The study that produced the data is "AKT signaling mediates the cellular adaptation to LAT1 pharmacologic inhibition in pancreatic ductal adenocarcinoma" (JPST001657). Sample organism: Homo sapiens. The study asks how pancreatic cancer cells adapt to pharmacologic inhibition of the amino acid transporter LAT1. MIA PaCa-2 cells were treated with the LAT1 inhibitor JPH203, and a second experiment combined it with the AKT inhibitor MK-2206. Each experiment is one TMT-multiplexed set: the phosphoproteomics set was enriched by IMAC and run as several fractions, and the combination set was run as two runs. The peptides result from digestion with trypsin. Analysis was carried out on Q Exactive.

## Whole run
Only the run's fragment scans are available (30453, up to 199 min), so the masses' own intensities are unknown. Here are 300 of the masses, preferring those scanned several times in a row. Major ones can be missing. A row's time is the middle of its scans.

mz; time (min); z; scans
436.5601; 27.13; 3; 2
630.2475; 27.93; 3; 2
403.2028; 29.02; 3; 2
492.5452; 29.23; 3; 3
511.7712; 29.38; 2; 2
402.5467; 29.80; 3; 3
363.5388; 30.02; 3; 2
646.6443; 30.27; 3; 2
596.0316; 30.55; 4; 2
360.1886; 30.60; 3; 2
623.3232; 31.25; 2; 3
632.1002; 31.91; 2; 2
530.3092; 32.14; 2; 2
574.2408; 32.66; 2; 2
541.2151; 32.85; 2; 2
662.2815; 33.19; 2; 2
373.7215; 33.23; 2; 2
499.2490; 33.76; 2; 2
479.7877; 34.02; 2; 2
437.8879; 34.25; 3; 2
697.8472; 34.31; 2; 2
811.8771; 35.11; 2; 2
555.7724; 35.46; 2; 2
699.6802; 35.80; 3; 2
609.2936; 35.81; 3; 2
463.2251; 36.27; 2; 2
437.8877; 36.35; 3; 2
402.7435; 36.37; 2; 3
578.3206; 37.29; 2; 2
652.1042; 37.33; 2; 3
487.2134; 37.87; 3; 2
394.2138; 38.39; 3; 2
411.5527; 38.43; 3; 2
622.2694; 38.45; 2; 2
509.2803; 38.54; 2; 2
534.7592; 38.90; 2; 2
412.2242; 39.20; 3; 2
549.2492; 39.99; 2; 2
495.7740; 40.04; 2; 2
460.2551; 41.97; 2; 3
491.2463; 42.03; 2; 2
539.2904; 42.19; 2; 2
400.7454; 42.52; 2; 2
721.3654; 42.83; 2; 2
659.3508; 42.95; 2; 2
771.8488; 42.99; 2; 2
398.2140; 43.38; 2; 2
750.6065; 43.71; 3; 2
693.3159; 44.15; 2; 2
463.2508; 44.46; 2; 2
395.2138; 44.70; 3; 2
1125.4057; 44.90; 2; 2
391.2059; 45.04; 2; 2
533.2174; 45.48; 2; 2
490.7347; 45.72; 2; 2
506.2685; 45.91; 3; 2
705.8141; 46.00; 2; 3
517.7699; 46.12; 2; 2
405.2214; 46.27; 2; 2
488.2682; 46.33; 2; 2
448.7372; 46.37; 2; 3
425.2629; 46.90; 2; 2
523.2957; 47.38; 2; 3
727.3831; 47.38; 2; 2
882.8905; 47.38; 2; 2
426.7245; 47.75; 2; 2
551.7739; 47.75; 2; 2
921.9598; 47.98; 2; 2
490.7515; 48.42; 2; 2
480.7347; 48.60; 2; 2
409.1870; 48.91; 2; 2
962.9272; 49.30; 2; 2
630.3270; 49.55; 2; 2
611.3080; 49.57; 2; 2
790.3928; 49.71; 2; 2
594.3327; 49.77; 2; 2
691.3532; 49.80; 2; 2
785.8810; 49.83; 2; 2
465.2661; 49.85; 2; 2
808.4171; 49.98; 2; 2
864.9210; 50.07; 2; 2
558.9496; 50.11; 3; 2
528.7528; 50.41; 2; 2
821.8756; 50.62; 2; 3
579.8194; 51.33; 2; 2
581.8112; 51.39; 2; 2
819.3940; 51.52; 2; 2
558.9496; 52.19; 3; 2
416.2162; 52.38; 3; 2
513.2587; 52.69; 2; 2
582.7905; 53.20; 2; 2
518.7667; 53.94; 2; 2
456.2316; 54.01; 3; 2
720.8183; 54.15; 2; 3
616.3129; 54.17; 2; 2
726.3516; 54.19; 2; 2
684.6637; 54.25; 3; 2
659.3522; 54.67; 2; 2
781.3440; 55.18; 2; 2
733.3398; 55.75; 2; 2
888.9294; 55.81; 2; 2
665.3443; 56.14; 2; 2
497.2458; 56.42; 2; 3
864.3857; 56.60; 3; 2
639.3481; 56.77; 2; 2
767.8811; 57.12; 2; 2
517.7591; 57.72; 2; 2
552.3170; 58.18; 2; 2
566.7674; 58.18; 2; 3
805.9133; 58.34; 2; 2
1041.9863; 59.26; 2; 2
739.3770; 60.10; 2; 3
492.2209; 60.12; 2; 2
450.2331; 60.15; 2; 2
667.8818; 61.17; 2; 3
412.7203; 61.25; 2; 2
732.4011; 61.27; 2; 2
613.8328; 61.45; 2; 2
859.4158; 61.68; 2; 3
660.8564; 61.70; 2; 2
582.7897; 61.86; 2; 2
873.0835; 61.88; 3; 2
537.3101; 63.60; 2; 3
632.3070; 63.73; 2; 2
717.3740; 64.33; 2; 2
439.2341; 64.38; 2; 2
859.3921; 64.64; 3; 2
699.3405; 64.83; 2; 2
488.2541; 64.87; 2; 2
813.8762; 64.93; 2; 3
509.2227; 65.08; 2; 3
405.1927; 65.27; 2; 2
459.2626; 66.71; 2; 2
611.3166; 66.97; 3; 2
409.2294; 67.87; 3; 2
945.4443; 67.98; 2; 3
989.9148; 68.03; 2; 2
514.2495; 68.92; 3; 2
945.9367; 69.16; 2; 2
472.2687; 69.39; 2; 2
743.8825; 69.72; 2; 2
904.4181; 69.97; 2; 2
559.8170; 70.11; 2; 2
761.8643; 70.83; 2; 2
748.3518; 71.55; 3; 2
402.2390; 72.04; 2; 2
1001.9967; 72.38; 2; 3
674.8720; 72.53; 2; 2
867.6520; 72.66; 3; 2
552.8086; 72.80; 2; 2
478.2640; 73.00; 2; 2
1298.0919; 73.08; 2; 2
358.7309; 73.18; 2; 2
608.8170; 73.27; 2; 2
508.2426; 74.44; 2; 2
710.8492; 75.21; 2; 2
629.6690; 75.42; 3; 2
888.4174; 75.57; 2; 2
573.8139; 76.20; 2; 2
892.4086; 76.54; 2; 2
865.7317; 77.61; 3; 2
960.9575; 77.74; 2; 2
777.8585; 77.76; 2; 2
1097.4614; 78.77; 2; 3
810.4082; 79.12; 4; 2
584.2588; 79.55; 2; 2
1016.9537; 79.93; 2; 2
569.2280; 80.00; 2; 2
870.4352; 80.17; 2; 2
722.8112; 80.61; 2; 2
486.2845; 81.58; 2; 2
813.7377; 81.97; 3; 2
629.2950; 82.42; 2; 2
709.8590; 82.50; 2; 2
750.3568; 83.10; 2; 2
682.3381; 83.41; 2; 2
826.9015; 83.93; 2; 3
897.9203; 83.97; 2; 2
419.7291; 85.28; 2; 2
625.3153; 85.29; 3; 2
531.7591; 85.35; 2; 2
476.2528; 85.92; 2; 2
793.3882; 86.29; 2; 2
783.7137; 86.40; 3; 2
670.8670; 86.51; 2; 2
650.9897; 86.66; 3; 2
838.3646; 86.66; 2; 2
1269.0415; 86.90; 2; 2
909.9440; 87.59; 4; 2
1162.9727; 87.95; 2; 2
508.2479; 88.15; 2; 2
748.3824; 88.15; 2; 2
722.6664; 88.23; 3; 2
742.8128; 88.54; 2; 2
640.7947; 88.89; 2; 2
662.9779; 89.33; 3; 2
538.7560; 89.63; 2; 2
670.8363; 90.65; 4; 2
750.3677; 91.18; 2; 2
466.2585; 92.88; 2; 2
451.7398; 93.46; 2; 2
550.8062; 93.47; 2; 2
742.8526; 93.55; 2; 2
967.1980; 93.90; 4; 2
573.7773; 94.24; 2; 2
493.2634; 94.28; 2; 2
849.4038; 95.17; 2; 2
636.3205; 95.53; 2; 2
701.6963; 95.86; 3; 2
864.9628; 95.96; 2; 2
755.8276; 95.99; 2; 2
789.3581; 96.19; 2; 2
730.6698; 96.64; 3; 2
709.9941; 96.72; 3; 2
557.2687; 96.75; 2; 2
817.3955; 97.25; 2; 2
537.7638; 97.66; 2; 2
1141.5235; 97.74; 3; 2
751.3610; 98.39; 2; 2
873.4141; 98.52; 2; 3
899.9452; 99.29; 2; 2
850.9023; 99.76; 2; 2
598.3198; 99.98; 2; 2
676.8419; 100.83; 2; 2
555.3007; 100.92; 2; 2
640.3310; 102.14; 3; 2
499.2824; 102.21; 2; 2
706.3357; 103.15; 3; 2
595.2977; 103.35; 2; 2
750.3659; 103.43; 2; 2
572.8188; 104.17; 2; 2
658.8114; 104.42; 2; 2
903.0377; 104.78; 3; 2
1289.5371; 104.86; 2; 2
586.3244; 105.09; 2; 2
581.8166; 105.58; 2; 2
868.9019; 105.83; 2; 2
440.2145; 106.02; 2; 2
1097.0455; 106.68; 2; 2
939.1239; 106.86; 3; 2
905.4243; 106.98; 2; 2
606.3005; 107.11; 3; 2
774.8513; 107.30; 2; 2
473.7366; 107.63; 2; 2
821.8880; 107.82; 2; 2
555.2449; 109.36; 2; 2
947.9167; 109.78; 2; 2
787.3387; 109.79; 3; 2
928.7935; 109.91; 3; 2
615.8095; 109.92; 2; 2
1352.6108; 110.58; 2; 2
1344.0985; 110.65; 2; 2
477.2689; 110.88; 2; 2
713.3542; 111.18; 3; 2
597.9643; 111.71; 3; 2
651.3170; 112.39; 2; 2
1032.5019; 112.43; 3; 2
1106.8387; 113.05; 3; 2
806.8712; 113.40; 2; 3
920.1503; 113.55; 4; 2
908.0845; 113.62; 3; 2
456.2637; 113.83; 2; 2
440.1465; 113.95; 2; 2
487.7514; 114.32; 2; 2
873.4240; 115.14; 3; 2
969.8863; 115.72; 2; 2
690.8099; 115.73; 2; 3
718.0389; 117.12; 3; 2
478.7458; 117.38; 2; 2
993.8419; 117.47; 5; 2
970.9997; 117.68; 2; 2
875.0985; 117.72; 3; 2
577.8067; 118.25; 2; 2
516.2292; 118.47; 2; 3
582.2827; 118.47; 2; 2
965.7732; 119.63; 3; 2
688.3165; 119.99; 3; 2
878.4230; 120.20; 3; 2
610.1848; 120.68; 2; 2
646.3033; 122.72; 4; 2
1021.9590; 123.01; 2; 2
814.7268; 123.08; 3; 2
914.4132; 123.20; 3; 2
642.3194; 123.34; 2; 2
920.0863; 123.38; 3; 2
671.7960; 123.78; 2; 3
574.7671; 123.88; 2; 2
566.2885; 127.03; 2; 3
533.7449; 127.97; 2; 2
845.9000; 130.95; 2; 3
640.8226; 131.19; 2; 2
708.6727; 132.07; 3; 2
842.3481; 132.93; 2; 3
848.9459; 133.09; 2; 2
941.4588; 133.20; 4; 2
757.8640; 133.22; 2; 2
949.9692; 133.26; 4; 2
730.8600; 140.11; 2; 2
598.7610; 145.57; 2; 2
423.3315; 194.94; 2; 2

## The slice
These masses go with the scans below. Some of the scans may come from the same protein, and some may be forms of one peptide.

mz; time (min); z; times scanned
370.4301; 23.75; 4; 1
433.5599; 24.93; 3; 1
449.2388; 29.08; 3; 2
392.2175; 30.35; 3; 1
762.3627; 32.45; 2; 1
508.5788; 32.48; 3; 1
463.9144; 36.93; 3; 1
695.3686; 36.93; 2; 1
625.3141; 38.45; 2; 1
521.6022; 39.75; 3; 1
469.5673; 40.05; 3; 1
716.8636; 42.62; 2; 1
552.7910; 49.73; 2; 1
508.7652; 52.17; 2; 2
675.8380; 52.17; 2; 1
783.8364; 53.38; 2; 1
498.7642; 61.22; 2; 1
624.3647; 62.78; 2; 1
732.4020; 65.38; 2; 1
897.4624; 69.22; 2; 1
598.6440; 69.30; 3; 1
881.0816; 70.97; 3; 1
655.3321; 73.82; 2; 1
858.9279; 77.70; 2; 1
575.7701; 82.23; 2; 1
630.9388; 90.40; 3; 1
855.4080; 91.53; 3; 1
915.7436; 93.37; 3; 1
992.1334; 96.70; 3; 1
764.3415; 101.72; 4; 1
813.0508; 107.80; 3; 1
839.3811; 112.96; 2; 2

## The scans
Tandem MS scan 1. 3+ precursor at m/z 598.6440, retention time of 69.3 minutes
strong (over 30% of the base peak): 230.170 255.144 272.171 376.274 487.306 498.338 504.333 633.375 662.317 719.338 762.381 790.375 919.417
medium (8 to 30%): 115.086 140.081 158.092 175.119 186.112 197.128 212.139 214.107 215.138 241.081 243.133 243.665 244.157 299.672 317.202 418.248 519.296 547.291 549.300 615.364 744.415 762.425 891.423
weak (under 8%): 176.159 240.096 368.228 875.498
Peaks accounted for:
| m/z | ion |
|---|---|
| 376.274 | y1 |
| 504.333 | y2 |
| 633.375 | y3 |
| 875.498 | y5 |
| 317.202 | b1 |
| 418.248 | b2 |
| 547.291 | b3 |
| 662.317 | b4 |
| 719.338 | b5 |
| 790.375 | b6 |
| 919.417 | b7 |
| 487.306 | y2-NH3 |
| 244.157 | y2-NH3++ |
| 615.364 | y3-H2O |
| 519.296 | a3 |
| 762.381 | a6 |
| 891.423 | a7 |
| 215.138 | internal EL-CO |
| 243.133 | internal EL |
| 230.170 | tag ion |
Plausible peptides:
1. [+229.1629]-STEDGAELEEQK[+229.1629] (99%)
Source protein: Protein AHNAK2 (AHNAK2, Q8IVF2)

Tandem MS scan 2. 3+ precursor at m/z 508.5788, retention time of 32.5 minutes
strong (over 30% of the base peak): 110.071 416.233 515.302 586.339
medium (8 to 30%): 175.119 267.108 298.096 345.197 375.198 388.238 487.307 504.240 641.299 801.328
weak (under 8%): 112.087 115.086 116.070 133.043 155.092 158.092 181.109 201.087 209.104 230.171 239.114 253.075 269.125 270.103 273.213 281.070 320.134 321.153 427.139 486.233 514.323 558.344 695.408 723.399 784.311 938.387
Peaks accounted for:
| m/z | ion |
|---|---|
| 175.119 | y1 |
| 375.198 | y3 |
| 504.240 | y4 |
| 641.299 | y5 |
| 321.153 | y5++ |
| 801.328 | y6 |
| 938.387 | y7 |
| 345.197 | b1 |
| 416.233 | b2 |
| 515.302 | b3 |
| 586.339 | b4 |
| 723.399 | b5 |
| 158.092 | y1-NH3 |
| 486.233 | y4-H2O |
| 784.311 | y6-NH3 |
| 388.238 | a2 |
| 487.307 | a3 |
| 558.344 | a4 |
| 181.109 | internal AH-CO |
| 201.087 | internal EA |
| 209.104 | internal AH |
| 239.114 | internal HE-CO |
| 267.108 | internal HE |
| 270.103 | internal HC[+57.0215]-CO |
| 298.096 | internal HC[+57.0215] |
| 427.139 | internal C[+57.0215]HE |
| 110.071 | immonium H |
| 112.087 | immonium R-NH3 |
| 133.043 | immonium C(cam) |
| 230.171 | tag ion |
Plausible peptides:
1. [+229.1629]-DAVAHC[+57.0215]HEAER (99%)
Source protein: E3 SUMO-protein ligase RanBP2 (RANBP2, P49792) (or a close relative)

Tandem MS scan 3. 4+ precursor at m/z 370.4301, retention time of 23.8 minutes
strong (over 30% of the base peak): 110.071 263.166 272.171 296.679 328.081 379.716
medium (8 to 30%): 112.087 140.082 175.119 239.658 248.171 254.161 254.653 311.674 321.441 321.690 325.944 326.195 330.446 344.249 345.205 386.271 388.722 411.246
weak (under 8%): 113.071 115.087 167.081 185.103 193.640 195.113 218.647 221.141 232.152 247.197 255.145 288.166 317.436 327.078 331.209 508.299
Peaks accounted for:
| m/z | ion |
|---|---|
| 175.119 | y1 |
| 272.171 | y2 |
| 263.166 | y4++ |
| 386.271 | b1 |
| 193.640 | b1++ |
| 254.161 | y2-H2O |
| 255.145 | y2-NH3 |
| 411.246 | y3-NH3 |
| 508.299 | y4-NH3 |
| 254.653 | y4-NH3++ |
| 296.679 | b3-H3PO4++ |
| 345.205 | b4-H3PO4++ |
| 110.071 | immonium H |
| 112.087 | immonium R-NH3 |
Plausible peptides:
1. [+229.1629]-RHS[+79.9663]PS[+79.9663]PRPR (99%)
Source protein: Serine/arginine repetitive matrix protein 1 (SRRM1, Q8IYB3)

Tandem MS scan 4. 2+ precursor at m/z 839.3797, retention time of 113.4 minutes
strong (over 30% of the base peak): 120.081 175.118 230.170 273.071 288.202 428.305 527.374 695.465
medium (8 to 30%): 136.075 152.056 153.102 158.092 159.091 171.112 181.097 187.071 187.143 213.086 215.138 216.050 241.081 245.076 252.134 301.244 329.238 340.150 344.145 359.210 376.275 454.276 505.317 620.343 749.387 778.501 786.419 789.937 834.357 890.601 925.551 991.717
Peaks accounted for: -
Plausible peptides: unassigned

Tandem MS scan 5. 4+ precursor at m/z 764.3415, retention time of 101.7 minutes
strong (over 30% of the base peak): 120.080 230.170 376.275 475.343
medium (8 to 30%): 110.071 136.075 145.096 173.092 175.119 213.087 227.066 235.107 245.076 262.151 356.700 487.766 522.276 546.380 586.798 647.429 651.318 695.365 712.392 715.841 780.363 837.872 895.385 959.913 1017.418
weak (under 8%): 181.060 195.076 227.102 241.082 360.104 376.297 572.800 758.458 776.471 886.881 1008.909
Peaks accounted for:
| m/z | ion |
|---|---|
| 376.275 | y1 |
| 475.343 | y2 |
| 546.380 | y3 |
| 647.429 | y4 |
| 776.471 | y5 |
| 712.392 | b4 |
| 356.700 | b4++ |
| 487.766 | b6++ |
| 758.458 | y5-H2O |
| 695.365 | b4-NH3 |
| 522.276 | b7-H3PO4++ |
| 586.798 | b8-H3PO4++ |
| 651.318 | b9-H3PO4++ |
| 715.841 | b10-H3PO4++ |
| 780.363 | b11-H3PO4++ |
| 837.872 | b12-H3PO4++ |
| 895.385 | b13-H3PO4++ |
| 959.913 | b14-H3PO4++ |
| 1017.418 | b15-H3PO4++ |
| 145.096 | internal TA-CO |
| 173.092 | internal TA |
| 213.087 | internal PD |
| 227.066 | internal ED-H2O |
| 245.076 | internal ED |
| 360.104 | internal EDD |
| 120.080 | immonium F |
| 136.075 | immonium Y |
| 230.170 | tag ion |
Plausible peptides:
1. [+229.1629]-NRPDYVS[+79.9663]EEEEDDEDFETAVK[+229.1629] (99%)
Source protein: E3 SUMO-protein ligase RanBP2 (RANBP2, P49792)

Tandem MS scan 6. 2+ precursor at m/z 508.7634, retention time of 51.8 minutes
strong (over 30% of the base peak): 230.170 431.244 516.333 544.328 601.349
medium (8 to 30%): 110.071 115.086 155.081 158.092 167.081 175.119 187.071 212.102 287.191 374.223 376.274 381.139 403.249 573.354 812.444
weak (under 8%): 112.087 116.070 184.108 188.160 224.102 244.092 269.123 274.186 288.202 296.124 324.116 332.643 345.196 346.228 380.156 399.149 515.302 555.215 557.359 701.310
Peaks accounted for:
| m/z | ion |
|---|---|
| 287.191 | b1 |
| 374.223 | b2 |
| 431.244 | b3 |
| 544.328 | b4 |
| 601.349 | b5 |
| 812.444 | b7 |
| 187.071 | y2-H2O |
| 399.149 | y4-NH3 |
| 346.228 | a2 |
| 403.249 | a3 |
| 516.333 | a4 |
| 573.354 | a5 |
| 155.081 | internal GP |
| 184.108 | internal PN-CO |
| 212.102 | internal PN |
| 244.092 | internal NE |
| 269.123 | internal GPN |
| 230.170 | tag ion |
Plausible peptides:
1. [+229.1629]-GSGLGPNEG (99%)
Source protein: Protein AHNAK2 (AHNAK2, Q8IVF2)

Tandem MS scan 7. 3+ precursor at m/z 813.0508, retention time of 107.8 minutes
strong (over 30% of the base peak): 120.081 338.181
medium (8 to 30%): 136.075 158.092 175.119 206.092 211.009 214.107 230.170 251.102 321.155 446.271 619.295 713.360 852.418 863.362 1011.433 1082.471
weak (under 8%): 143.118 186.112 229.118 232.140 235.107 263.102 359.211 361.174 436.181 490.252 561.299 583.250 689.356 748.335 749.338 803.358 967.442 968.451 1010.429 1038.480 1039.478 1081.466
Peaks accounted for: -
Plausible peptides: unknown

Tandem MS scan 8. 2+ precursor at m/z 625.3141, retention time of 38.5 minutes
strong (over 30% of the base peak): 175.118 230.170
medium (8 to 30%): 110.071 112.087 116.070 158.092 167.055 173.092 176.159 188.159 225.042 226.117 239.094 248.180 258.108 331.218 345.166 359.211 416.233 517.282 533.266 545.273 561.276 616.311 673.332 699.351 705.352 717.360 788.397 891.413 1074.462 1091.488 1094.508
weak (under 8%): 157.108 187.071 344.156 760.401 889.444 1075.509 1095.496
Peaks accounted for:
| m/z | ion |
|---|---|
| 175.118 | y1 |
| 533.266 | y5 |
| 705.352 | y7 |
| 891.413 | y9 |
| 359.211 | b1 |
| 416.233 | b2 |
| 545.273 | b3 |
| 616.311 | b4 |
| 717.360 | b5 |
| 788.397 | b6 |
| 889.444 | b7 |
| 1075.509 | b9 |
| 157.108 | y1-H2O |
| 158.092 | y1-NH3 |
| 344.156 | y3-NH3 |
| 699.351 | b5-H2O |
| 331.218 | a1 |
| 517.282 | a3 |
| 760.401 | a6 |
| 173.092 | internal AT |
| 187.071 | internal GE |
| 258.108 | internal GEA |
| 112.087 | immonium R-NH3 |
| 230.170 | tag ion |
Plausible peptides:
1. [+229.1629]-EGEATATADR (99%)
Source protein: Protein AHNAK2 (AHNAK2, Q8IVF2)

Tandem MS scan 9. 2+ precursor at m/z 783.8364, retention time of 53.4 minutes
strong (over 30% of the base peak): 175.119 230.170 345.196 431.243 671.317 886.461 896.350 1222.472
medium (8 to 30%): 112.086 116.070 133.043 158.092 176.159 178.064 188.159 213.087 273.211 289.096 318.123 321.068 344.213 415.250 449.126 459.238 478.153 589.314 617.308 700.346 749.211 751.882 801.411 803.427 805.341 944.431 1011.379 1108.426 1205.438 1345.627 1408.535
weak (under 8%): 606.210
Peaks accounted for:
| m/z | ion |
|---|---|
| 175.119 | y1 |
| 896.350 | y6 |
| 1011.379 | y7 |
| 1108.426 | y8 |
| 1222.472 | y9 |
| 345.196 | b1 |
| 459.238 | b2 |
| 671.317 | b4 |
| 944.431 | b6 |
| 158.092 | y1-NH3 |
| 318.123 | y2-NH3 |
| 478.153 | y3-NH3 |
| 606.210 | y4-NH3 |
| 1205.438 | y9-NH3 |
| 431.243 | a2 |
| 213.087 | internal PD |
| 289.096 | internal C[+57.0215]Q |
| 321.068 | internal C[+57.0215]C[+57.0215] |
| 449.126 | internal C[+57.0215]QC[+57.0215] |
| 112.086 | immonium R-NH3 |
| 133.043 | immonium C(cam) |
| 230.170 | tag ion |
Plausible peptides:
1. [+229.1629]-DNPDLC[+57.0215]QC[+57.0215]C[+57.0215]R (99%)
Source protein: Natural cytotoxicity triggering receptor 3 ligand 1 (NCR3LG1, Q68D85)

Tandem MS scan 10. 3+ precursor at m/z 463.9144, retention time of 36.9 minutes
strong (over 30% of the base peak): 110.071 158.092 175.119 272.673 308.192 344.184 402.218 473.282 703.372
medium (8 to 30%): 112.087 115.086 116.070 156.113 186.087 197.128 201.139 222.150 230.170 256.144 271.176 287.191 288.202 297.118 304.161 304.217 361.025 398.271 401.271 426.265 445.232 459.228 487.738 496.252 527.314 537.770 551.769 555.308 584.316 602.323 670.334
Peaks accounted for:
| m/z | ion |
|---|---|
| 175.119 | y1 |
| 288.202 | y2 |
| 473.282 | y4 |
| 602.323 | y5 |
| 703.372 | y6 |
| 287.191 | b1 |
| 222.150 | b2++ |
| 344.184 | b4++ |
| 459.228 | b6++ |
| 487.738 | b7++ |
| 551.769 | b8++ |
| 158.092 | y1-NH3 |
| 271.176 | y2-NH3 |
| 584.316 | y5-H2O |
| 426.265 | b2-NH3 |
| 555.308 | b3-NH3 |
| 670.334 | b4-NH3 |
| 186.087 | internal GQ |
| 112.087 | immonium R-NH3 |
| 230.170 | tag ion |
Plausible peptides:
1. [+229.1629]-GREDTEGQIR (99%)
Source protein: Protein AHNAK2 (AHNAK2, Q8IVF2)

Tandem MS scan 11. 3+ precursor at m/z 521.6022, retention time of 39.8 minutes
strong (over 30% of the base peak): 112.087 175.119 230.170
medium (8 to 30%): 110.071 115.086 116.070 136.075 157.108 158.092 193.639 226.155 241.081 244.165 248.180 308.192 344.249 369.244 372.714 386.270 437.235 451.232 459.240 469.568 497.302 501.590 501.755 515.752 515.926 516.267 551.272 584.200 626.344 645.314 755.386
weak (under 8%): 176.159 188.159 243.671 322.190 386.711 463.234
Peaks accounted for:
| m/z | ion |
|---|---|
| 175.119 | y1 |
| 386.270 | b1 |
| 193.639 | b1++ |
| 322.190 | b3++ |
| 386.711 | b4++ |
| 451.232 | b5++ |
| 515.752 | b6++ |
| 551.272 | b7++ |
| 157.108 | y1-H2O |
| 158.092 | y1-NH3 |
| 516.267 | y4-NH3 |
| 645.314 | y5-NH3 |
| 497.302 | b2-NH3 |
| 626.344 | b3-NH3 |
| 755.386 | b4-NH3 |
| 515.926 | precursor-NH3+++ |
| 112.087 | immonium R-NH3 |
| 230.170 | tag ion |
Plausible peptides:
1. [+229.1629]-RQEEEEAMRR (99%)
Source protein: YTH domain-containing family protein 3 (YTHDF3, Q7Z739)

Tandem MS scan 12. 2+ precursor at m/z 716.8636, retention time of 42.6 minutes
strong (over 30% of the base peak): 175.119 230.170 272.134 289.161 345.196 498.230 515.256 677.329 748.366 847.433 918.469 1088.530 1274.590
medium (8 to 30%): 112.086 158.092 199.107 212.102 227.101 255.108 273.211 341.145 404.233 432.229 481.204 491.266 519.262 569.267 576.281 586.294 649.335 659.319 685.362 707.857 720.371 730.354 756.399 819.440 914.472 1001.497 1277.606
Peaks accounted for:
| m/z | ion |
|---|---|
| 175.119 | y1 |
| 289.161 | y2 |
| 515.256 | y4 |
| 586.294 | y5 |
| 685.362 | y6 |
| 756.399 | y7 |
| 914.472 | y9 |
| 1001.497 | y10 |
| 1088.530 | y11 |
| 345.196 | b1 |
| 432.229 | b2 |
| 519.262 | b3 |
| 576.281 | b4 |
| 677.329 | b5 |
| 748.366 | b6 |
| 847.433 | b7 |
| 918.469 | b8 |
| 158.092 | y1-NH3 |
| 272.134 | y2-NH3 |
| 498.230 | y4-NH3 |
| 569.267 | y5-NH3 |
| 659.319 | b5-H2O |
| 730.354 | b6-H2O |
| 404.233 | a2 |
| 491.266 | a3 |
| 649.335 | a5 |
| 720.371 | a6 |
| 819.440 | a7 |
| 707.857 | precursor-H2O++ |
| 199.107 | internal PE-CO |
| 227.101 | internal PE |
| 341.145 | internal PEN |
| 112.086 | immonium R-NH3 |
| 230.170 | tag ion |
Plausible peptides:
1. [+229.1629]-DSSGTAVAPENR (99%)
Source protein: NEDD4-like E3 ubiquitin-protein ligase WWP2 (WWP2, O00308)

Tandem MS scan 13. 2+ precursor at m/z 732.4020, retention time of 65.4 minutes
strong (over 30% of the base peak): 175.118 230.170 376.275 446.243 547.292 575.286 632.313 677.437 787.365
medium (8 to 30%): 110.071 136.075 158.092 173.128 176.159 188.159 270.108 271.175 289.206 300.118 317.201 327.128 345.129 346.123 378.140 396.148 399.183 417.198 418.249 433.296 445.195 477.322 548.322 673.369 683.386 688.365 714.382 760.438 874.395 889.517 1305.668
Peaks accounted for:
| m/z | ion |
|---|---|
| 376.275 | y1 |
| 477.322 | y2 |
| 677.437 | y4 |
| 889.517 | y6 |
| 317.201 | b1 |
| 446.243 | b2 |
| 575.286 | b3 |
| 787.365 | b5 |
| 874.395 | b6 |
| 289.206 | a1 |
| 418.249 | a2 |
| 547.292 | a3 |
| 300.118 | internal PDS |
| 417.198 | internal DSIT |
| 230.170 | tag ion |
Plausible peptides:
1. [+229.1629]-SEEPDSITK[+229.1629] (99%)
Source protein: E3 SUMO-protein ligase RanBP2 (RANBP2, P49792)

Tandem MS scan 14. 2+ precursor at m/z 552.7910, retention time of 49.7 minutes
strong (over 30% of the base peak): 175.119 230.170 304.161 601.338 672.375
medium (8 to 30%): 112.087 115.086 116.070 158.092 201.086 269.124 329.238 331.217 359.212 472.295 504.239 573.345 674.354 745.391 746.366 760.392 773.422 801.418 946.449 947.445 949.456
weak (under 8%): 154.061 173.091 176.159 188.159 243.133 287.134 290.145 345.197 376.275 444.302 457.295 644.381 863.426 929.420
Peaks accounted for:
| m/z | ion |
|---|---|
| 175.119 | y1 |
| 304.161 | y2 |
| 504.239 | y4 |
| 746.366 | y6 |
| 359.212 | b1 |
| 472.295 | b2 |
| 601.338 | b3 |
| 672.375 | b4 |
| 801.418 | b5 |
| 158.092 | y1-NH3 |
| 287.134 | y2-NH3 |
| 331.217 | a1 |
| 444.302 | a2 |
| 573.345 | a3 |
| 644.381 | a4 |
| 773.422 | a5 |
| 173.091 | internal EA-CO |
| 201.086 | internal EA |
| 243.133 | internal LE |
| 112.087 | immonium R-NH3 |
| 230.170 | tag ion |
Plausible peptides:
1. [+229.1629]-ELEAEER (99%)
Source protein: Large ribosomal subunit protein mL64 (GADD45GIP1, Q8TAE8)

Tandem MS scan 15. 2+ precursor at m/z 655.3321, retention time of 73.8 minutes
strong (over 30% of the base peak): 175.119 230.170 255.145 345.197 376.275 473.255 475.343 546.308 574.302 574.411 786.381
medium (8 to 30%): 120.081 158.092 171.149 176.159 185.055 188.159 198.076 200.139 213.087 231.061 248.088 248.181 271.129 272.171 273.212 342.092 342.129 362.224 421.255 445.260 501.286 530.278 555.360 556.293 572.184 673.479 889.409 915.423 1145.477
Peaks accounted for:
| m/z | ion |
|---|---|
| 175.119 | y1 |
| 421.255 | y3 |
| 501.286 | b3 |
| 889.409 | b7 |
| 158.092 | y1-NH3 |
| 120.081 | immonium F |
| 230.170 | tag ion |
Plausible peptides:
1. [+229.1629]-GVDESGDVFR (90%)
Source protein: Centrosomal protein of 192 kDa (CEP192, Q8TEP8)

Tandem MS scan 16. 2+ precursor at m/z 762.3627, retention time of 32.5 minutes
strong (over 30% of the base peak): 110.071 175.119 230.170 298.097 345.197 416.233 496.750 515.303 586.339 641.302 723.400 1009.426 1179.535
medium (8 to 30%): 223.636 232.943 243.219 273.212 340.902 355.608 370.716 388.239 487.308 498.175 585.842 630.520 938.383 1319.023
The same neutral mass as scan 2, in a different charge state and at about the same time. The peaks in common include that scan's b1, b2, b3, b4, b5, y1, y5 and y7.
Peaks accounted for:
| m/z | ion |
|---|---|
| 175.119 | y1 |
| 641.302 | y5 |
| 938.383 | y7 |
| 1009.426 | y8 |
| 1179.535 | y10 |
| 345.197 | b1 |
| 416.233 | b2 |
| 515.303 | b3 |
| 586.339 | b4 |
| 723.400 | b5 |
| 388.239 | a2 |
| 487.308 | a3 |
| 298.097 | internal HC[+57.0215] |
| 498.175 | internal C[+57.0215]HEA |
| 110.071 | immonium H |
| 230.170 | tag ion |
Plausible peptides:
1. [+229.1629]-DAVAHC[+57.0215]HEAER (99%)
Source protein: E3 SUMO-protein ligase RanBP2 (RANBP2, P49792) (or a close relative)

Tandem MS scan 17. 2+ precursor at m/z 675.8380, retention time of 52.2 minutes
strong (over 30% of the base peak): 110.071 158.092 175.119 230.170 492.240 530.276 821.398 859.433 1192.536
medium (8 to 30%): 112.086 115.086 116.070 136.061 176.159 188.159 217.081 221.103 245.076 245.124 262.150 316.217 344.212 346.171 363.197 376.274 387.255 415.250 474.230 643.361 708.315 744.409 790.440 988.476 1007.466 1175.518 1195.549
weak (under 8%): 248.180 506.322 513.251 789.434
Peaks accounted for:
| m/z | ion |
|---|---|
| 175.119 | y1 |
| 262.150 | y2 |
| 363.197 | y3 |
| 492.240 | y4 |
| 708.315 | y6 |
| 821.398 | y7 |
| 1007.466 | y9 |
| 344.212 | b1 |
| 415.250 | b2 |
| 530.276 | b3 |
| 643.361 | b4 |
| 744.409 | b5 |
| 859.433 | b6 |
| 988.476 | b7 |
| 158.092 | y1-NH3 |
| 245.124 | y2-NH3 |
| 346.171 | y3-NH3 |
| 474.230 | y4-H2O |
| 513.251 | b3-NH3 |
| 316.217 | a1 |
| 387.255 | a2 |
| 217.081 | internal TD |
| 245.076 | internal DE |
| 112.086 | immonium R-NH3 |
| 230.170 | tag ion |
Plausible peptides:
1. [+229.1629]-NADLTDETSR (99%)
Source protein: YEATS domain-containing protein 2 (YEATS2, Q9ULM3)

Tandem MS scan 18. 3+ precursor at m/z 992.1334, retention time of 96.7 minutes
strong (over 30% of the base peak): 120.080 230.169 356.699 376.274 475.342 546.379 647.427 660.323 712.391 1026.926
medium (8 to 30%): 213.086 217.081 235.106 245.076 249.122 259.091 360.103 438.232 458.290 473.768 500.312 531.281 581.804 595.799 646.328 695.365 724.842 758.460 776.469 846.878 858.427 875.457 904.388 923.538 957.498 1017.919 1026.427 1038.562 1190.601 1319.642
Against scan 5, this peptide measures about 79.96 Da lighter. Shared peaks include scan 5's b4, b4++, y1, y2, y3, y4 and y5.
Peaks accounted for:
| m/z | ion |
|---|---|
| 376.274 | y1 |
| 475.342 | y2 |
| 546.379 | y3 |
| 647.427 | y4 |
| 776.469 | y5 |
| 923.538 | y6 |
| 1038.562 | y7 |
| 500.312 | b2 |
| 712.391 | b4 |
| 356.699 | b4++ |
| 875.457 | b5 |
| 438.232 | b5++ |
| 531.281 | b7++ |
| 1190.601 | b8 |
| 595.799 | b8++ |
| 1319.642 | b9 |
| 660.323 | b9++ |
| 724.842 | b10++ |
| 846.878 | b12++ |
| 904.388 | b13++ |
| 1026.427 | b15++ |
| 758.460 | y5-H2O |
| 695.365 | b4-NH3 |
| 858.427 | b5-NH3 |
| 957.498 | b6-NH3 |
| 1017.919 | b15-NH3++ |
| 213.086 | internal PD |
| 217.081 | internal SE |
| 245.076 | internal ED |
| 259.091 | internal EE |
| 360.103 | internal EDD |
| 120.080 | immonium F |
| 230.169 | tag ion |
| 1026.926 | b15++ M+1 |
Plausible peptides:
1. [+229.1629]-NRPDYVSEEEEDDEDFETAVK[+229.1629] (99%)
Source protein: E3 SUMO-protein ligase RanBP2 (RANBP2, P49792)

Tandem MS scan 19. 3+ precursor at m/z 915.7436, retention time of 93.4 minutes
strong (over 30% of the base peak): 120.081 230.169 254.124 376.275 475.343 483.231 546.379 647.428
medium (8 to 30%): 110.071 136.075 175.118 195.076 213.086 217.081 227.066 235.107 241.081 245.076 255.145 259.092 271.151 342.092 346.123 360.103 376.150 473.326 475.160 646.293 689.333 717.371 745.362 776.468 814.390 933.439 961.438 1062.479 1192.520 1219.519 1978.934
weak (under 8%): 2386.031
Compared with scan 18, the neutral mass is about 229.17 Da lighter. Recurring here: scan 18's y1, y2, y3, y4 and y5. Shifted by that mass: that scan's b2 to 271.151, b4 to 483.231, b5 to 646.293, b8 to 961.438.
Peaks accounted for:
| m/z | ion |
|---|---|
| 376.275 | y1 |
| 475.343 | y2 |
| 546.379 | y3 |
| 647.428 | y4 |
| 776.468 | y5 |
| 271.151 | b2 |
| 483.231 | b4 |
| 646.293 | b5 |
| 745.362 | b6 |
| 961.438 | b8 |
| 1219.519 | b10 |
| 254.124 | b2-NH3 |
| 814.390 | b7-H2O |
| 717.371 | a6 |
| 933.439 | a8 |
| 213.086 | internal PD |
| 217.081 | internal SE |
| 227.066 | internal ED-H2O |
| 241.081 | internal EE-H2O |
| 245.076 | internal ED |
| 259.092 | internal EE |
| 342.092 | internal EDD-H2O |
| 346.123 | internal SEE |
| 360.103 | internal EDD |
| 376.150 | internal PDY |
| 120.081 | immonium F |
| 136.075 | immonium Y |
| 230.169 | tag ion |
Plausible peptides:
1. NRPDYVSEEEEDDEDFETAVK[+229.1629] (99%)
Source protein: E3 SUMO-protein ligase RanBP2 (RANBP2, P49792)

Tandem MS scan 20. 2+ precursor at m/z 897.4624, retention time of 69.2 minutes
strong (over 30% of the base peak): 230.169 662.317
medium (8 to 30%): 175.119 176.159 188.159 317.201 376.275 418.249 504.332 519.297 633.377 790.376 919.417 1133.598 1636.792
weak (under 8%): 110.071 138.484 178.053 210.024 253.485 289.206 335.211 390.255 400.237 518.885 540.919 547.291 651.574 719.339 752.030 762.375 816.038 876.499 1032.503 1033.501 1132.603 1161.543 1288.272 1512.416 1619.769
Same neutral mass as scan 1, in a different charge state and at about the same time. The peaks in common include scan 1's b3, b4, b5, b6, b7, y1, y2 and y3.
Peaks accounted for:
| m/z | ion |
|---|---|
| 376.275 | y1 |
| 504.332 | y2 |
| 633.377 | y3 |
| 1132.603 | y8 |
| 317.201 | b1 |
| 418.249 | b2 |
| 547.291 | b3 |
| 662.317 | b4 |
| 719.339 | b5 |
| 790.376 | b6 |
| 919.417 | b7 |
| 1032.503 | b8 |
| 1161.543 | b9 |
| 400.237 | b2-H2O |
| 289.206 | a1 |
| 390.255 | a2 |
| 519.297 | a3 |
| 230.169 | tag ion |
| 1033.501 | b8 M+1 |
Plausible peptides:
1. [+229.1629]-STEDGAELEEQK[+229.1629] (99%)
Source protein: Protein AHNAK2 (AHNAK2, Q8IVF2)

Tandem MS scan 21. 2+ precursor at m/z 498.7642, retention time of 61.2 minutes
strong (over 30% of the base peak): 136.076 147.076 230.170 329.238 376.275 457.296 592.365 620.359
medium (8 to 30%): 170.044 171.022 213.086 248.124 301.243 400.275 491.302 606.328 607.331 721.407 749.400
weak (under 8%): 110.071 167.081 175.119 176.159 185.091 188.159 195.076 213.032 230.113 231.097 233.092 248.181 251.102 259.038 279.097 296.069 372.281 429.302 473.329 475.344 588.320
Peaks accounted for:
| m/z | ion |
|---|---|
| 147.076 | y1 |
| 248.124 | y2 |
| 329.238 | b1 |
| 400.275 | b2 |
| 457.296 | b3 |
| 620.359 | b4 |
| 749.400 | b5 |
| 230.113 | y2-H2O |
| 231.097 | y2-NH3 |
| 301.243 | a1 |
| 372.281 | a2 |
| 429.302 | a3 |
| 592.365 | a4 |
| 721.407 | a5 |
| 136.076 | immonium Y |
| 230.170 | tag ion |
Plausible peptides:
1. [+229.1629]-VAGYETQ (99%)
Source protein: Cytotoxic granule associated RNA binding protein TIA1 (TIA1, P31483)

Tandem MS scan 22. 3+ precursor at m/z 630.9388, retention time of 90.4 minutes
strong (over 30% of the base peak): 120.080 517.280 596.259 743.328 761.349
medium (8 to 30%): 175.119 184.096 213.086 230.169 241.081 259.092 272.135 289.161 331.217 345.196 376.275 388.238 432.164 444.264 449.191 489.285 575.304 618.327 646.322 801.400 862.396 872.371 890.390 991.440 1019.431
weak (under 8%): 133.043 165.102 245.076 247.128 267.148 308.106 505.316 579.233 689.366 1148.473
Peaks accounted for:
| m/z | ion |
|---|---|
| 175.119 | y1 |
| 289.161 | y2 |
| 449.191 | y3 |
| 596.259 | y4 |
| 743.328 | y5 |
| 872.371 | y6 |
| 331.217 | b1 |
| 388.238 | b2 |
| 517.280 | b3 |
| 646.322 | b4 |
| 761.349 | b5 |
| 890.390 | b6 |
| 1019.431 | b7 |
| 1148.473 | b8 |
| 272.135 | y2-NH3 |
| 432.164 | y3-NH3 |
| 579.233 | y4-NH3 |
| 489.285 | a3 |
| 618.327 | a4 |
| 862.396 | a6 |
| 991.440 | a7 |
| 241.081 | internal EE-H2O |
| 245.076 | internal ED |
| 259.092 | internal EE |
| 308.106 | internal FC[+57.0215] |
| 120.080 | immonium F |
| 133.043 | immonium C(cam) |
| 230.169 | tag ion |
Plausible peptides:
1. [+229.1629]-TGEEDEEEFFC[+57.0215]NR (99%)
Source protein: E3 SUMO-protein ligase RanBP2 (RANBP2, P49792)

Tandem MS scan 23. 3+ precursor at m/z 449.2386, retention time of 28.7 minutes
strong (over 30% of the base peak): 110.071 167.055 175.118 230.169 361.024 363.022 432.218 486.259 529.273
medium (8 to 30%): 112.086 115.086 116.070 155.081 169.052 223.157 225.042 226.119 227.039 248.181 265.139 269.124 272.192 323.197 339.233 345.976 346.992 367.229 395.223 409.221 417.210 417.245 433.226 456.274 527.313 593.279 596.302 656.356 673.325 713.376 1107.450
Peaks accounted for:
| m/z | ion |
|---|---|
| 175.118 | y1 |
| 432.218 | y4 |
| 529.273 | y5 |
| 265.139 | y5++ |
| 673.325 | y7 |
| 409.221 | b6++ |
| 486.259 | b8++ |
| 456.274 | b2-NH3 |
| 527.313 | b3-NH3 |
| 656.356 | b4-NH3 |
| 713.376 | b5-NH3 |
| 226.119 | internal PGA |
| 112.086 | immonium R-NH3 |
| 230.169 | tag ion |
Plausible peptides:
1. [+229.1629]-RSAEGSPGAER (99%)
Source protein: A-kinase anchor protein 5 (AKAP5, P24588)

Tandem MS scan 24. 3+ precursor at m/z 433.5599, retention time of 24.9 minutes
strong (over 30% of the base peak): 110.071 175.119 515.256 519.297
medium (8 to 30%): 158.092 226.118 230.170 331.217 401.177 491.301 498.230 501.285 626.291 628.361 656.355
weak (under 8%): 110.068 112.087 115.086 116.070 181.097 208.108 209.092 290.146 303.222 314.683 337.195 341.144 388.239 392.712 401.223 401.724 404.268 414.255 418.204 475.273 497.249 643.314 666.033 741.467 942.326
Peaks accounted for:
| m/z | ion |
|---|---|
| 175.119 | y1 |
| 290.146 | y2 |
| 418.204 | y3 |
| 515.256 | y4 |
| 643.314 | y5 |
| 331.217 | b1 |
| 519.297 | b3 |
| 656.355 | b4 |
| 392.712 | b5++ |
| 158.092 | y1-NH3 |
| 401.177 | y3-NH3 |
| 497.249 | y4-H2O |
| 498.230 | y4-NH3 |
| 626.291 | y5-NH3 |
| 414.255 | b2-H2O |
| 501.285 | b3-H2O |
| 303.222 | a1 |
| 404.268 | a2 |
| 491.301 | a3 |
| 628.361 | a4 |
| 226.118 | internal QP |
| 341.144 | internal PQD |
| 110.071 | immonium H |
| 112.087 | immonium R-NH3 |
| 230.170 | tag ion |
Plausible peptides:
1. [+229.1629]-TTSHQPQDR (99%)
Source protein: Equilibrative nucleoside transporter 1 (SLC29A1, Q99808)

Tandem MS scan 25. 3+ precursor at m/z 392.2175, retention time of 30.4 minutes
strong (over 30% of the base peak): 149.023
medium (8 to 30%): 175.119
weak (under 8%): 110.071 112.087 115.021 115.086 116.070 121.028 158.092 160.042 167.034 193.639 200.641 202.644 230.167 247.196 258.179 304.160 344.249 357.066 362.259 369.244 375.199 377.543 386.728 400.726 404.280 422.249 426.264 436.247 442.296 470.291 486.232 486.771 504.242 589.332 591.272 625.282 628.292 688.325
Peaks accounted for:
| m/z | ion |
|---|---|
| 175.119 | y1 |
| 304.160 | y2 |
| 375.199 | y3 |
| 504.242 | y4 |
| 591.272 | y5 |
| 688.325 | y6 |
| 193.639 | b1++ |
| 400.726 | b5++ |
| 436.247 | b6++ |
| 158.092 | y1-NH3 |
| 486.232 | y4-H2O |
| 470.291 | b2-NH3 |
| 112.087 | immonium R-NH3 |
Plausible peptides:
1. [+229.1629]-RTPSEAER (99%)
Source protein: Numb-like protein (NUMBL, Q9Y6R0)

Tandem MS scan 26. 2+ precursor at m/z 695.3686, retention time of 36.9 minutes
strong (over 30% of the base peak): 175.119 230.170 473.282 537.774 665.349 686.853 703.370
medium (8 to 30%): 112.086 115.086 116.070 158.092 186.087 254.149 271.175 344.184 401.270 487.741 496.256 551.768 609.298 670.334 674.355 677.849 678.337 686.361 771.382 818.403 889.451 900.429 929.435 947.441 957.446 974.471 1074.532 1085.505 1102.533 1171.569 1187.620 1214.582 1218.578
The same neutral mass as scan 10, at another charge and at about the same time. Recurring here: that scan's b7++, b8++, y1, y4 and y6.
Peaks accounted for:
| m/z | ion |
|---|---|
| 175.119 | y1 |
| 473.282 | y4 |
| 703.370 | y6 |
| 818.403 | y7 |
| 947.441 | y8 |
| 974.471 | b7 |
| 487.741 | b7++ |
| 1102.533 | b8 |
| 551.768 | b8++ |
| 158.092 | y1-NH3 |
| 271.175 | y2-NH3 |
| 929.435 | y8-H2O |
| 670.334 | b4-NH3 |
| 771.382 | b5-NH3 |
| 900.429 | b6-NH3 |
| 957.446 | b7-NH3 |
| 1085.505 | b8-NH3 |
| 1074.532 | a8 |
| 686.361 | precursor-H2O++ |
| 686.853 | precursor-NH3++ |
| 186.087 | internal GQ |
| 112.086 | immonium R-NH3 |
| 230.170 | tag ion |
Plausible peptides:
1. [+229.1629]-GREDTEGQIR (99%)
Source protein: Protein AHNAK2 (AHNAK2, Q8IVF2)

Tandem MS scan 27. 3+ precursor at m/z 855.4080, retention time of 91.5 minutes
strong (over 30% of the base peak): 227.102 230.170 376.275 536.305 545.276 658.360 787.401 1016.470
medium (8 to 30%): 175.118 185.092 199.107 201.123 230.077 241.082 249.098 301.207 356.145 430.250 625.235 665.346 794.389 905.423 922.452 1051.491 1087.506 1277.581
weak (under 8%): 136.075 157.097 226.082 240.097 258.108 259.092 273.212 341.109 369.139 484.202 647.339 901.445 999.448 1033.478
Peaks accounted for:
| m/z | ion |
|---|---|
| 376.275 | y1 |
| 536.305 | y2 |
| 665.346 | y3 |
| 794.389 | y4 |
| 922.452 | y5 |
| 1051.491 | y6 |
| 1277.581 | y8 |
| 301.207 | b1 |
| 430.250 | b2 |
| 545.276 | b3 |
| 658.360 | b4 |
| 787.401 | b5 |
| 901.445 | b6 |
| 1016.470 | b7 |
| 1087.506 | b8 |
| 647.339 | y3-H2O |
| 905.423 | y5-NH3 |
| 1033.478 | y6-H2O |
| 999.448 | b7-NH3 |
| 273.212 | a1 |
| 157.097 | internal SP-CO |
| 185.092 | internal SP |
| 199.107 | internal PE-CO |
| 201.123 | internal LS |
| 227.102 | internal PE |
| 230.077 | internal ND |
| 240.097 | internal EQ-H2O |
| 241.082 | internal EE-H2O |
| 258.108 | internal EQ |
| 259.092 | internal EE |
| 356.145 | internal PEE |
| 484.202 | internal PEEQ |
| 230.170 | tag ion |
Plausible peptides:
1. [+229.1629]-AEDIENDALSPEEQEEC[+57.0215]K[+229.1629] (99%)
Source protein: E3 SUMO-protein ligase RanBP2 (RANBP2, P49792)

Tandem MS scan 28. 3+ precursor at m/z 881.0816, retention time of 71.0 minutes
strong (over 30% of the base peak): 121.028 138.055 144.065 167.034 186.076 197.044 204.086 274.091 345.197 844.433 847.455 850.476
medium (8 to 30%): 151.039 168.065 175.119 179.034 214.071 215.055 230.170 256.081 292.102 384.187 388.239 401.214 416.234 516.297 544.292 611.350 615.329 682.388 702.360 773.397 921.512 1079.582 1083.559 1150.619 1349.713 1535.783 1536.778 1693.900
Peaks accounted for:
| m/z | ion |
|---|---|
| 175.119 | y1 |
| 401.214 | y3 |
| 611.350 | y5 |
| 682.388 | y6 |
| 850.476 | y8 |
| 921.512 | y9 |
| 1079.582 | y11 |
| 1150.619 | y12 |
| 1349.713 | y14 |
| 345.197 | b1 |
| 416.234 | b2 |
| 544.292 | b3 |
| 615.329 | b4 |
| 702.360 | b5 |
| 773.397 | b6 |
| 844.433 | b7 |
| 1083.559 | b10 |
| 384.187 | y3-NH3 |
| 388.239 | a2 |
| 516.297 | a3 |
| 138.055 | HexNAc fragment |
| 144.065 | HexNAc fragment |
| 168.065 | HexNAc-2H2O |
| 186.076 | HexNAc-H2O |
| 204.086 | HexNAc |
| 274.091 | NeuAc-H2O |
| 292.102 | NeuAc |
| 847.455 | Y0++ |
| 1693.900 | Y0 |
| 230.170 | tag ion |
Plausible peptides:
1. [+229.1629]-DAQAS[+947.3230]AAPAAPLPER (90%)
Source protein: Equilibrative nucleoside transporter 1 (SLC29A1, Q99808)

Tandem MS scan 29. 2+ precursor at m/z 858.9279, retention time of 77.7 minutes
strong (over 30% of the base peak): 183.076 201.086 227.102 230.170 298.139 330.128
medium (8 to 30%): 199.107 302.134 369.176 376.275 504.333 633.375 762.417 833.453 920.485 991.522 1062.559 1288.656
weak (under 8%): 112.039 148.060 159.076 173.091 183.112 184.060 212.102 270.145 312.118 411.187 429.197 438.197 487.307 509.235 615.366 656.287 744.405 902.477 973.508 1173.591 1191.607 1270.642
Peaks accounted for:
| m/z | ion |
|---|---|
| 376.275 | y1 |
| 504.333 | y2 |
| 633.375 | y3 |
| 762.417 | y4 |
| 833.453 | y5 |
| 920.485 | y6 |
| 991.522 | y7 |
| 1062.559 | y8 |
| 1191.607 | y9 |
| 1288.656 | y10 |
| 201.086 | b2 |
| 330.128 | b3 |
| 429.197 | b4 |
| 487.307 | y2-NH3 |
| 615.366 | y3-H2O |
| 744.405 | y4-H2O |
| 902.477 | y6-H2O |
| 973.508 | y7-H2O |
| 1173.591 | y9-H2O |
| 1270.642 | y10-H2O |
| 183.076 | b2-H2O |
| 312.118 | b3-H2O |
| 411.187 | b4-H2O |
| 173.091 | a2 |
| 302.134 | a3 |
| 159.076 | internal AS |
| 199.107 | internal PE-CO |
| 227.102 | internal PE |
| 298.139 | internal PEA |
| 369.176 | internal PEAA |
| 230.170 | tag ion |
Plausible peptides:
1. [+42.0106]-SAEVPEAASAEEQK[+229.1629] (99%)
Source protein: cAMP-regulated phosphoprotein 19 (ARPP19, P56211)

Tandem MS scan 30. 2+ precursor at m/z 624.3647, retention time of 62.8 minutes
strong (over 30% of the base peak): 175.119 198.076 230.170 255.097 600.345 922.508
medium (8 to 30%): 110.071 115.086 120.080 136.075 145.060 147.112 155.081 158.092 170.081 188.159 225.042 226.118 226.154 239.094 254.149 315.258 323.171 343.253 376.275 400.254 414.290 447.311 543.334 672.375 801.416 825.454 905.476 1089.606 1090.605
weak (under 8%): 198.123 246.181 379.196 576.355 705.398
Peaks accounted for:
| m/z | ion |
|---|---|
| 376.275 | y1 |
| 447.311 | y2 |
| 576.355 | y3 |
| 705.398 | y4 |
| 905.476 | y6 |
| 343.253 | b1 |
| 414.290 | b2 |
| 543.334 | b3 |
| 672.375 | b4 |
| 801.416 | b5 |
| 315.258 | a1 |
| 230.170 | tag ion |
Plausible peptides:
1. [+229.1629]-IAEEEAK[+229.1629] (99%)
Source protein: Ribosomal RNA-processing protein 7 homolog A (RRP7A, Q9Y3A4) (or a close relative)

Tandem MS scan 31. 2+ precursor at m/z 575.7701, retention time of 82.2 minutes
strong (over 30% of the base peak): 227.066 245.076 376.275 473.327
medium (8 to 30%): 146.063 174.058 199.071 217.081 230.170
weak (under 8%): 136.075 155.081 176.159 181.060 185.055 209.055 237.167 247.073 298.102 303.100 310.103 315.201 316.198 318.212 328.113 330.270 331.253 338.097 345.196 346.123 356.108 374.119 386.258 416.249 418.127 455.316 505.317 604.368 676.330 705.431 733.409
Peaks accounted for:
| m/z | ion |
|---|---|
| 376.275 | y1 |
| 473.327 | y2 |
| 604.368 | y3 |
| 733.409 | y4 |
| 174.058 | b1 |
| 303.100 | b2 |
| 418.127 | b3 |
| 455.316 | y2-H2O |
| 146.063 | a1 |
| 217.081 | internal ED-CO |
| 227.066 | internal ED-H2O |
| 245.076 | internal ED |
| 356.108 | internal EDE-H2O |
| 374.119 | internal EDE |
| 230.170 | tag ion |
Plausible peptides:
1. [+42.0106]-MEDEMPK[+229.1629] (99%)
Source protein: Cytotoxic granule associated RNA binding protein TIA1 (TIA1, P31483)

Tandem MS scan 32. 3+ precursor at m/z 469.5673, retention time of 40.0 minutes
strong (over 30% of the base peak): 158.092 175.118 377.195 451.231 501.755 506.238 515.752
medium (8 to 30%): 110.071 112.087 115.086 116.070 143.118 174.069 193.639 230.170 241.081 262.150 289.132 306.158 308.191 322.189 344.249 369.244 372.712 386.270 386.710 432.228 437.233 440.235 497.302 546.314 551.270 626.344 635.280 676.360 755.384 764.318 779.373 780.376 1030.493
Against scan 11, the neutral mass is about 156.10 Da lighter. The peaks in common include scan 11's b1, b1++, b3++, b4++, b5++, b6++, b7++ and y1.
Peaks accounted for:
| m/z | ion |
|---|---|
| 175.118 | y1 |
| 306.158 | y2 |
| 377.195 | y3 |
| 506.238 | y4 |
| 635.280 | y5 |
| 764.318 | y6 |
| 386.270 | b1 |
| 193.639 | b1++ |
| 322.189 | b3++ |
| 386.710 | b4++ |
| 451.231 | b5++ |
| 1030.493 | b6 |
| 515.752 | b6++ |
| 551.270 | b7++ |
| 158.092 | y1-NH3 |
| 289.132 | y2-NH3 |
| 497.302 | b2-NH3 |
| 626.344 | b3-NH3 |
| 755.384 | b4-NH3 |
| 112.087 | immonium R-NH3 |
| 230.170 | tag ion |
Plausible peptides:
1. [+229.1629]-RQEEEEAMR (99%)
Source protein: YTH domain-containing family protein 3 (YTHDF3, Q7Z739)

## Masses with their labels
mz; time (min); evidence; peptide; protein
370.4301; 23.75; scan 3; [+229.1629]-RHS[+79.9663]PS[+79.9663]PRPR; SRRM1
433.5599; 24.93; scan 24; [+229.1629]-TTSHQPQDR; SLC29A1
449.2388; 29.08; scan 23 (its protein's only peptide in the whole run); [+229.1629]-RSAEGSPGAER; AKAP5 (rests on one peptide)
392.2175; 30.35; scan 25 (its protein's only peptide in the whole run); [+229.1629]-RTPSEAER; NUMBL (rests on one peptide)
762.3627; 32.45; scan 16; [+229.1629]-DAVAHC[+57.0215]HEAER; RANBP2 (or a close relative)
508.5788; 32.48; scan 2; [+229.1629]-DAVAHC[+57.0215]HEAER; RANBP2 (or a close relative)
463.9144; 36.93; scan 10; [+229.1629]-GREDTEGQIR; AHNAK2
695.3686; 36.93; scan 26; [+229.1629]-GREDTEGQIR; AHNAK2
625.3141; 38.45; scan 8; [+229.1629]-EGEATATADR; AHNAK2
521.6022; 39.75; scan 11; [+229.1629]-RQEEEEAMRR; YTHDF3
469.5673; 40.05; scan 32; [+229.1629]-RQEEEEAMR; YTHDF3
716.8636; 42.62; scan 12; [+229.1629]-DSSGTAVAPENR; WWP2
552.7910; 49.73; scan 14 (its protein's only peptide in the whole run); [+229.1629]-ELEAEER; GADD45GIP1 (rests on one peptide)
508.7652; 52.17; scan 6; [+229.1629]-GSGLGPNEG; AHNAK2
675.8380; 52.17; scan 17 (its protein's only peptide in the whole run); [+229.1629]-NADLTDETSR; YEATS2 (rests on one peptide)
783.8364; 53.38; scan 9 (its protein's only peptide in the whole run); [+229.1629]-DNPDLC[+57.0215]QC[+57.0215]C[+57.0215]R; NCR3LG1 (rests on one peptide)
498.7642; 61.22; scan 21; [+229.1629]-VAGYETQ; TIA1
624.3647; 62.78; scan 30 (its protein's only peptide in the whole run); [+229.1629]-IAEEEAK[+229.1629]; RRP7A (or a close relative) (rests on one peptide)
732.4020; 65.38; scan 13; [+229.1629]-SEEPDSITK[+229.1629]; RANBP2
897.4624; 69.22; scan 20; [+229.1629]-STEDGAELEEQK[+229.1629]; AHNAK2
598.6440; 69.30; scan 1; [+229.1629]-STEDGAELEEQK[+229.1629]; AHNAK2
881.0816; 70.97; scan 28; [+229.1629]-DAQAS[+947.3230]AAPAAPLPER; SLC29A1
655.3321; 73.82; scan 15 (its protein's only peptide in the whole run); [+229.1629]-GVDESGDVFR; CEP192 (rests on one peptide)
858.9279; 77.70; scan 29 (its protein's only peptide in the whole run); [+42.0106]-SAEVPEAASAEEQK[+229.1629]; ARPP19 (rests on one peptide)
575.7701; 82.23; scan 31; [+42.0106]-MEDEMPK[+229.1629]; TIA1
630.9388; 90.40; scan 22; [+229.1629]-TGEEDEEEFFC[+57.0215]NR; RANBP2
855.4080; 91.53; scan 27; [+229.1629]-AEDIENDALSPEEQEEC[+57.0215]K[+229.1629]; RANBP2
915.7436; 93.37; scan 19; NRPDYVSEEEEDDEDFETAVK[+229.1629]; RANBP2
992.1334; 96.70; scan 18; [+229.1629]-NRPDYVSEEEEDDEDFETAVK[+229.1629]; RANBP2
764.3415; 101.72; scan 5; [+229.1629]-NRPDYVS[+79.9663]EEEEDDEDFETAVK[+229.1629]; RANBP2
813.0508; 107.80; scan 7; unlabelled; -
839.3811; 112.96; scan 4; unlabelled; -

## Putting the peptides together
- Scans 1, 6, 8, 10, 20 and 26: 4 peptides of Protein AHNAK2 (AHNAK2, Q8IVF2). These scans cover residues 572-581, 614-623, 5714-5725 and 5787-5795 of its 5795 residues.
- Scans 2, 5, 13, 16, 18, 19, 22 and 27: 5 peptides of E3 SUMO-protein ligase RanBP2 (RANBP2, P49792). These scans cover residues 183-193, 691-708, 1186-1198, 2662-2682 and 2793-2801 of its 3224 residues. 1 of the peptides could also come from a close relative.
- Scans 11 and 32: 2 peptides of YTH domain-containing family protein 3 (YTHDF3, Q7Z739). These scans cover residues 569-578 of its 585 residues.
- Scans 21 and 31: 2 peptides of Cytotoxic granule associated RNA binding protein TIA1 (TIA1, P31483). These scans cover residues 1-7 and 380-386 of its 386 residues.
- Scans 24 and 28: 2 peptides of Equilibrative nucleoside transporter 1 (SLC29A1, Q99808). These scans cover residues 2-10 and 59-73 of its 456 residues.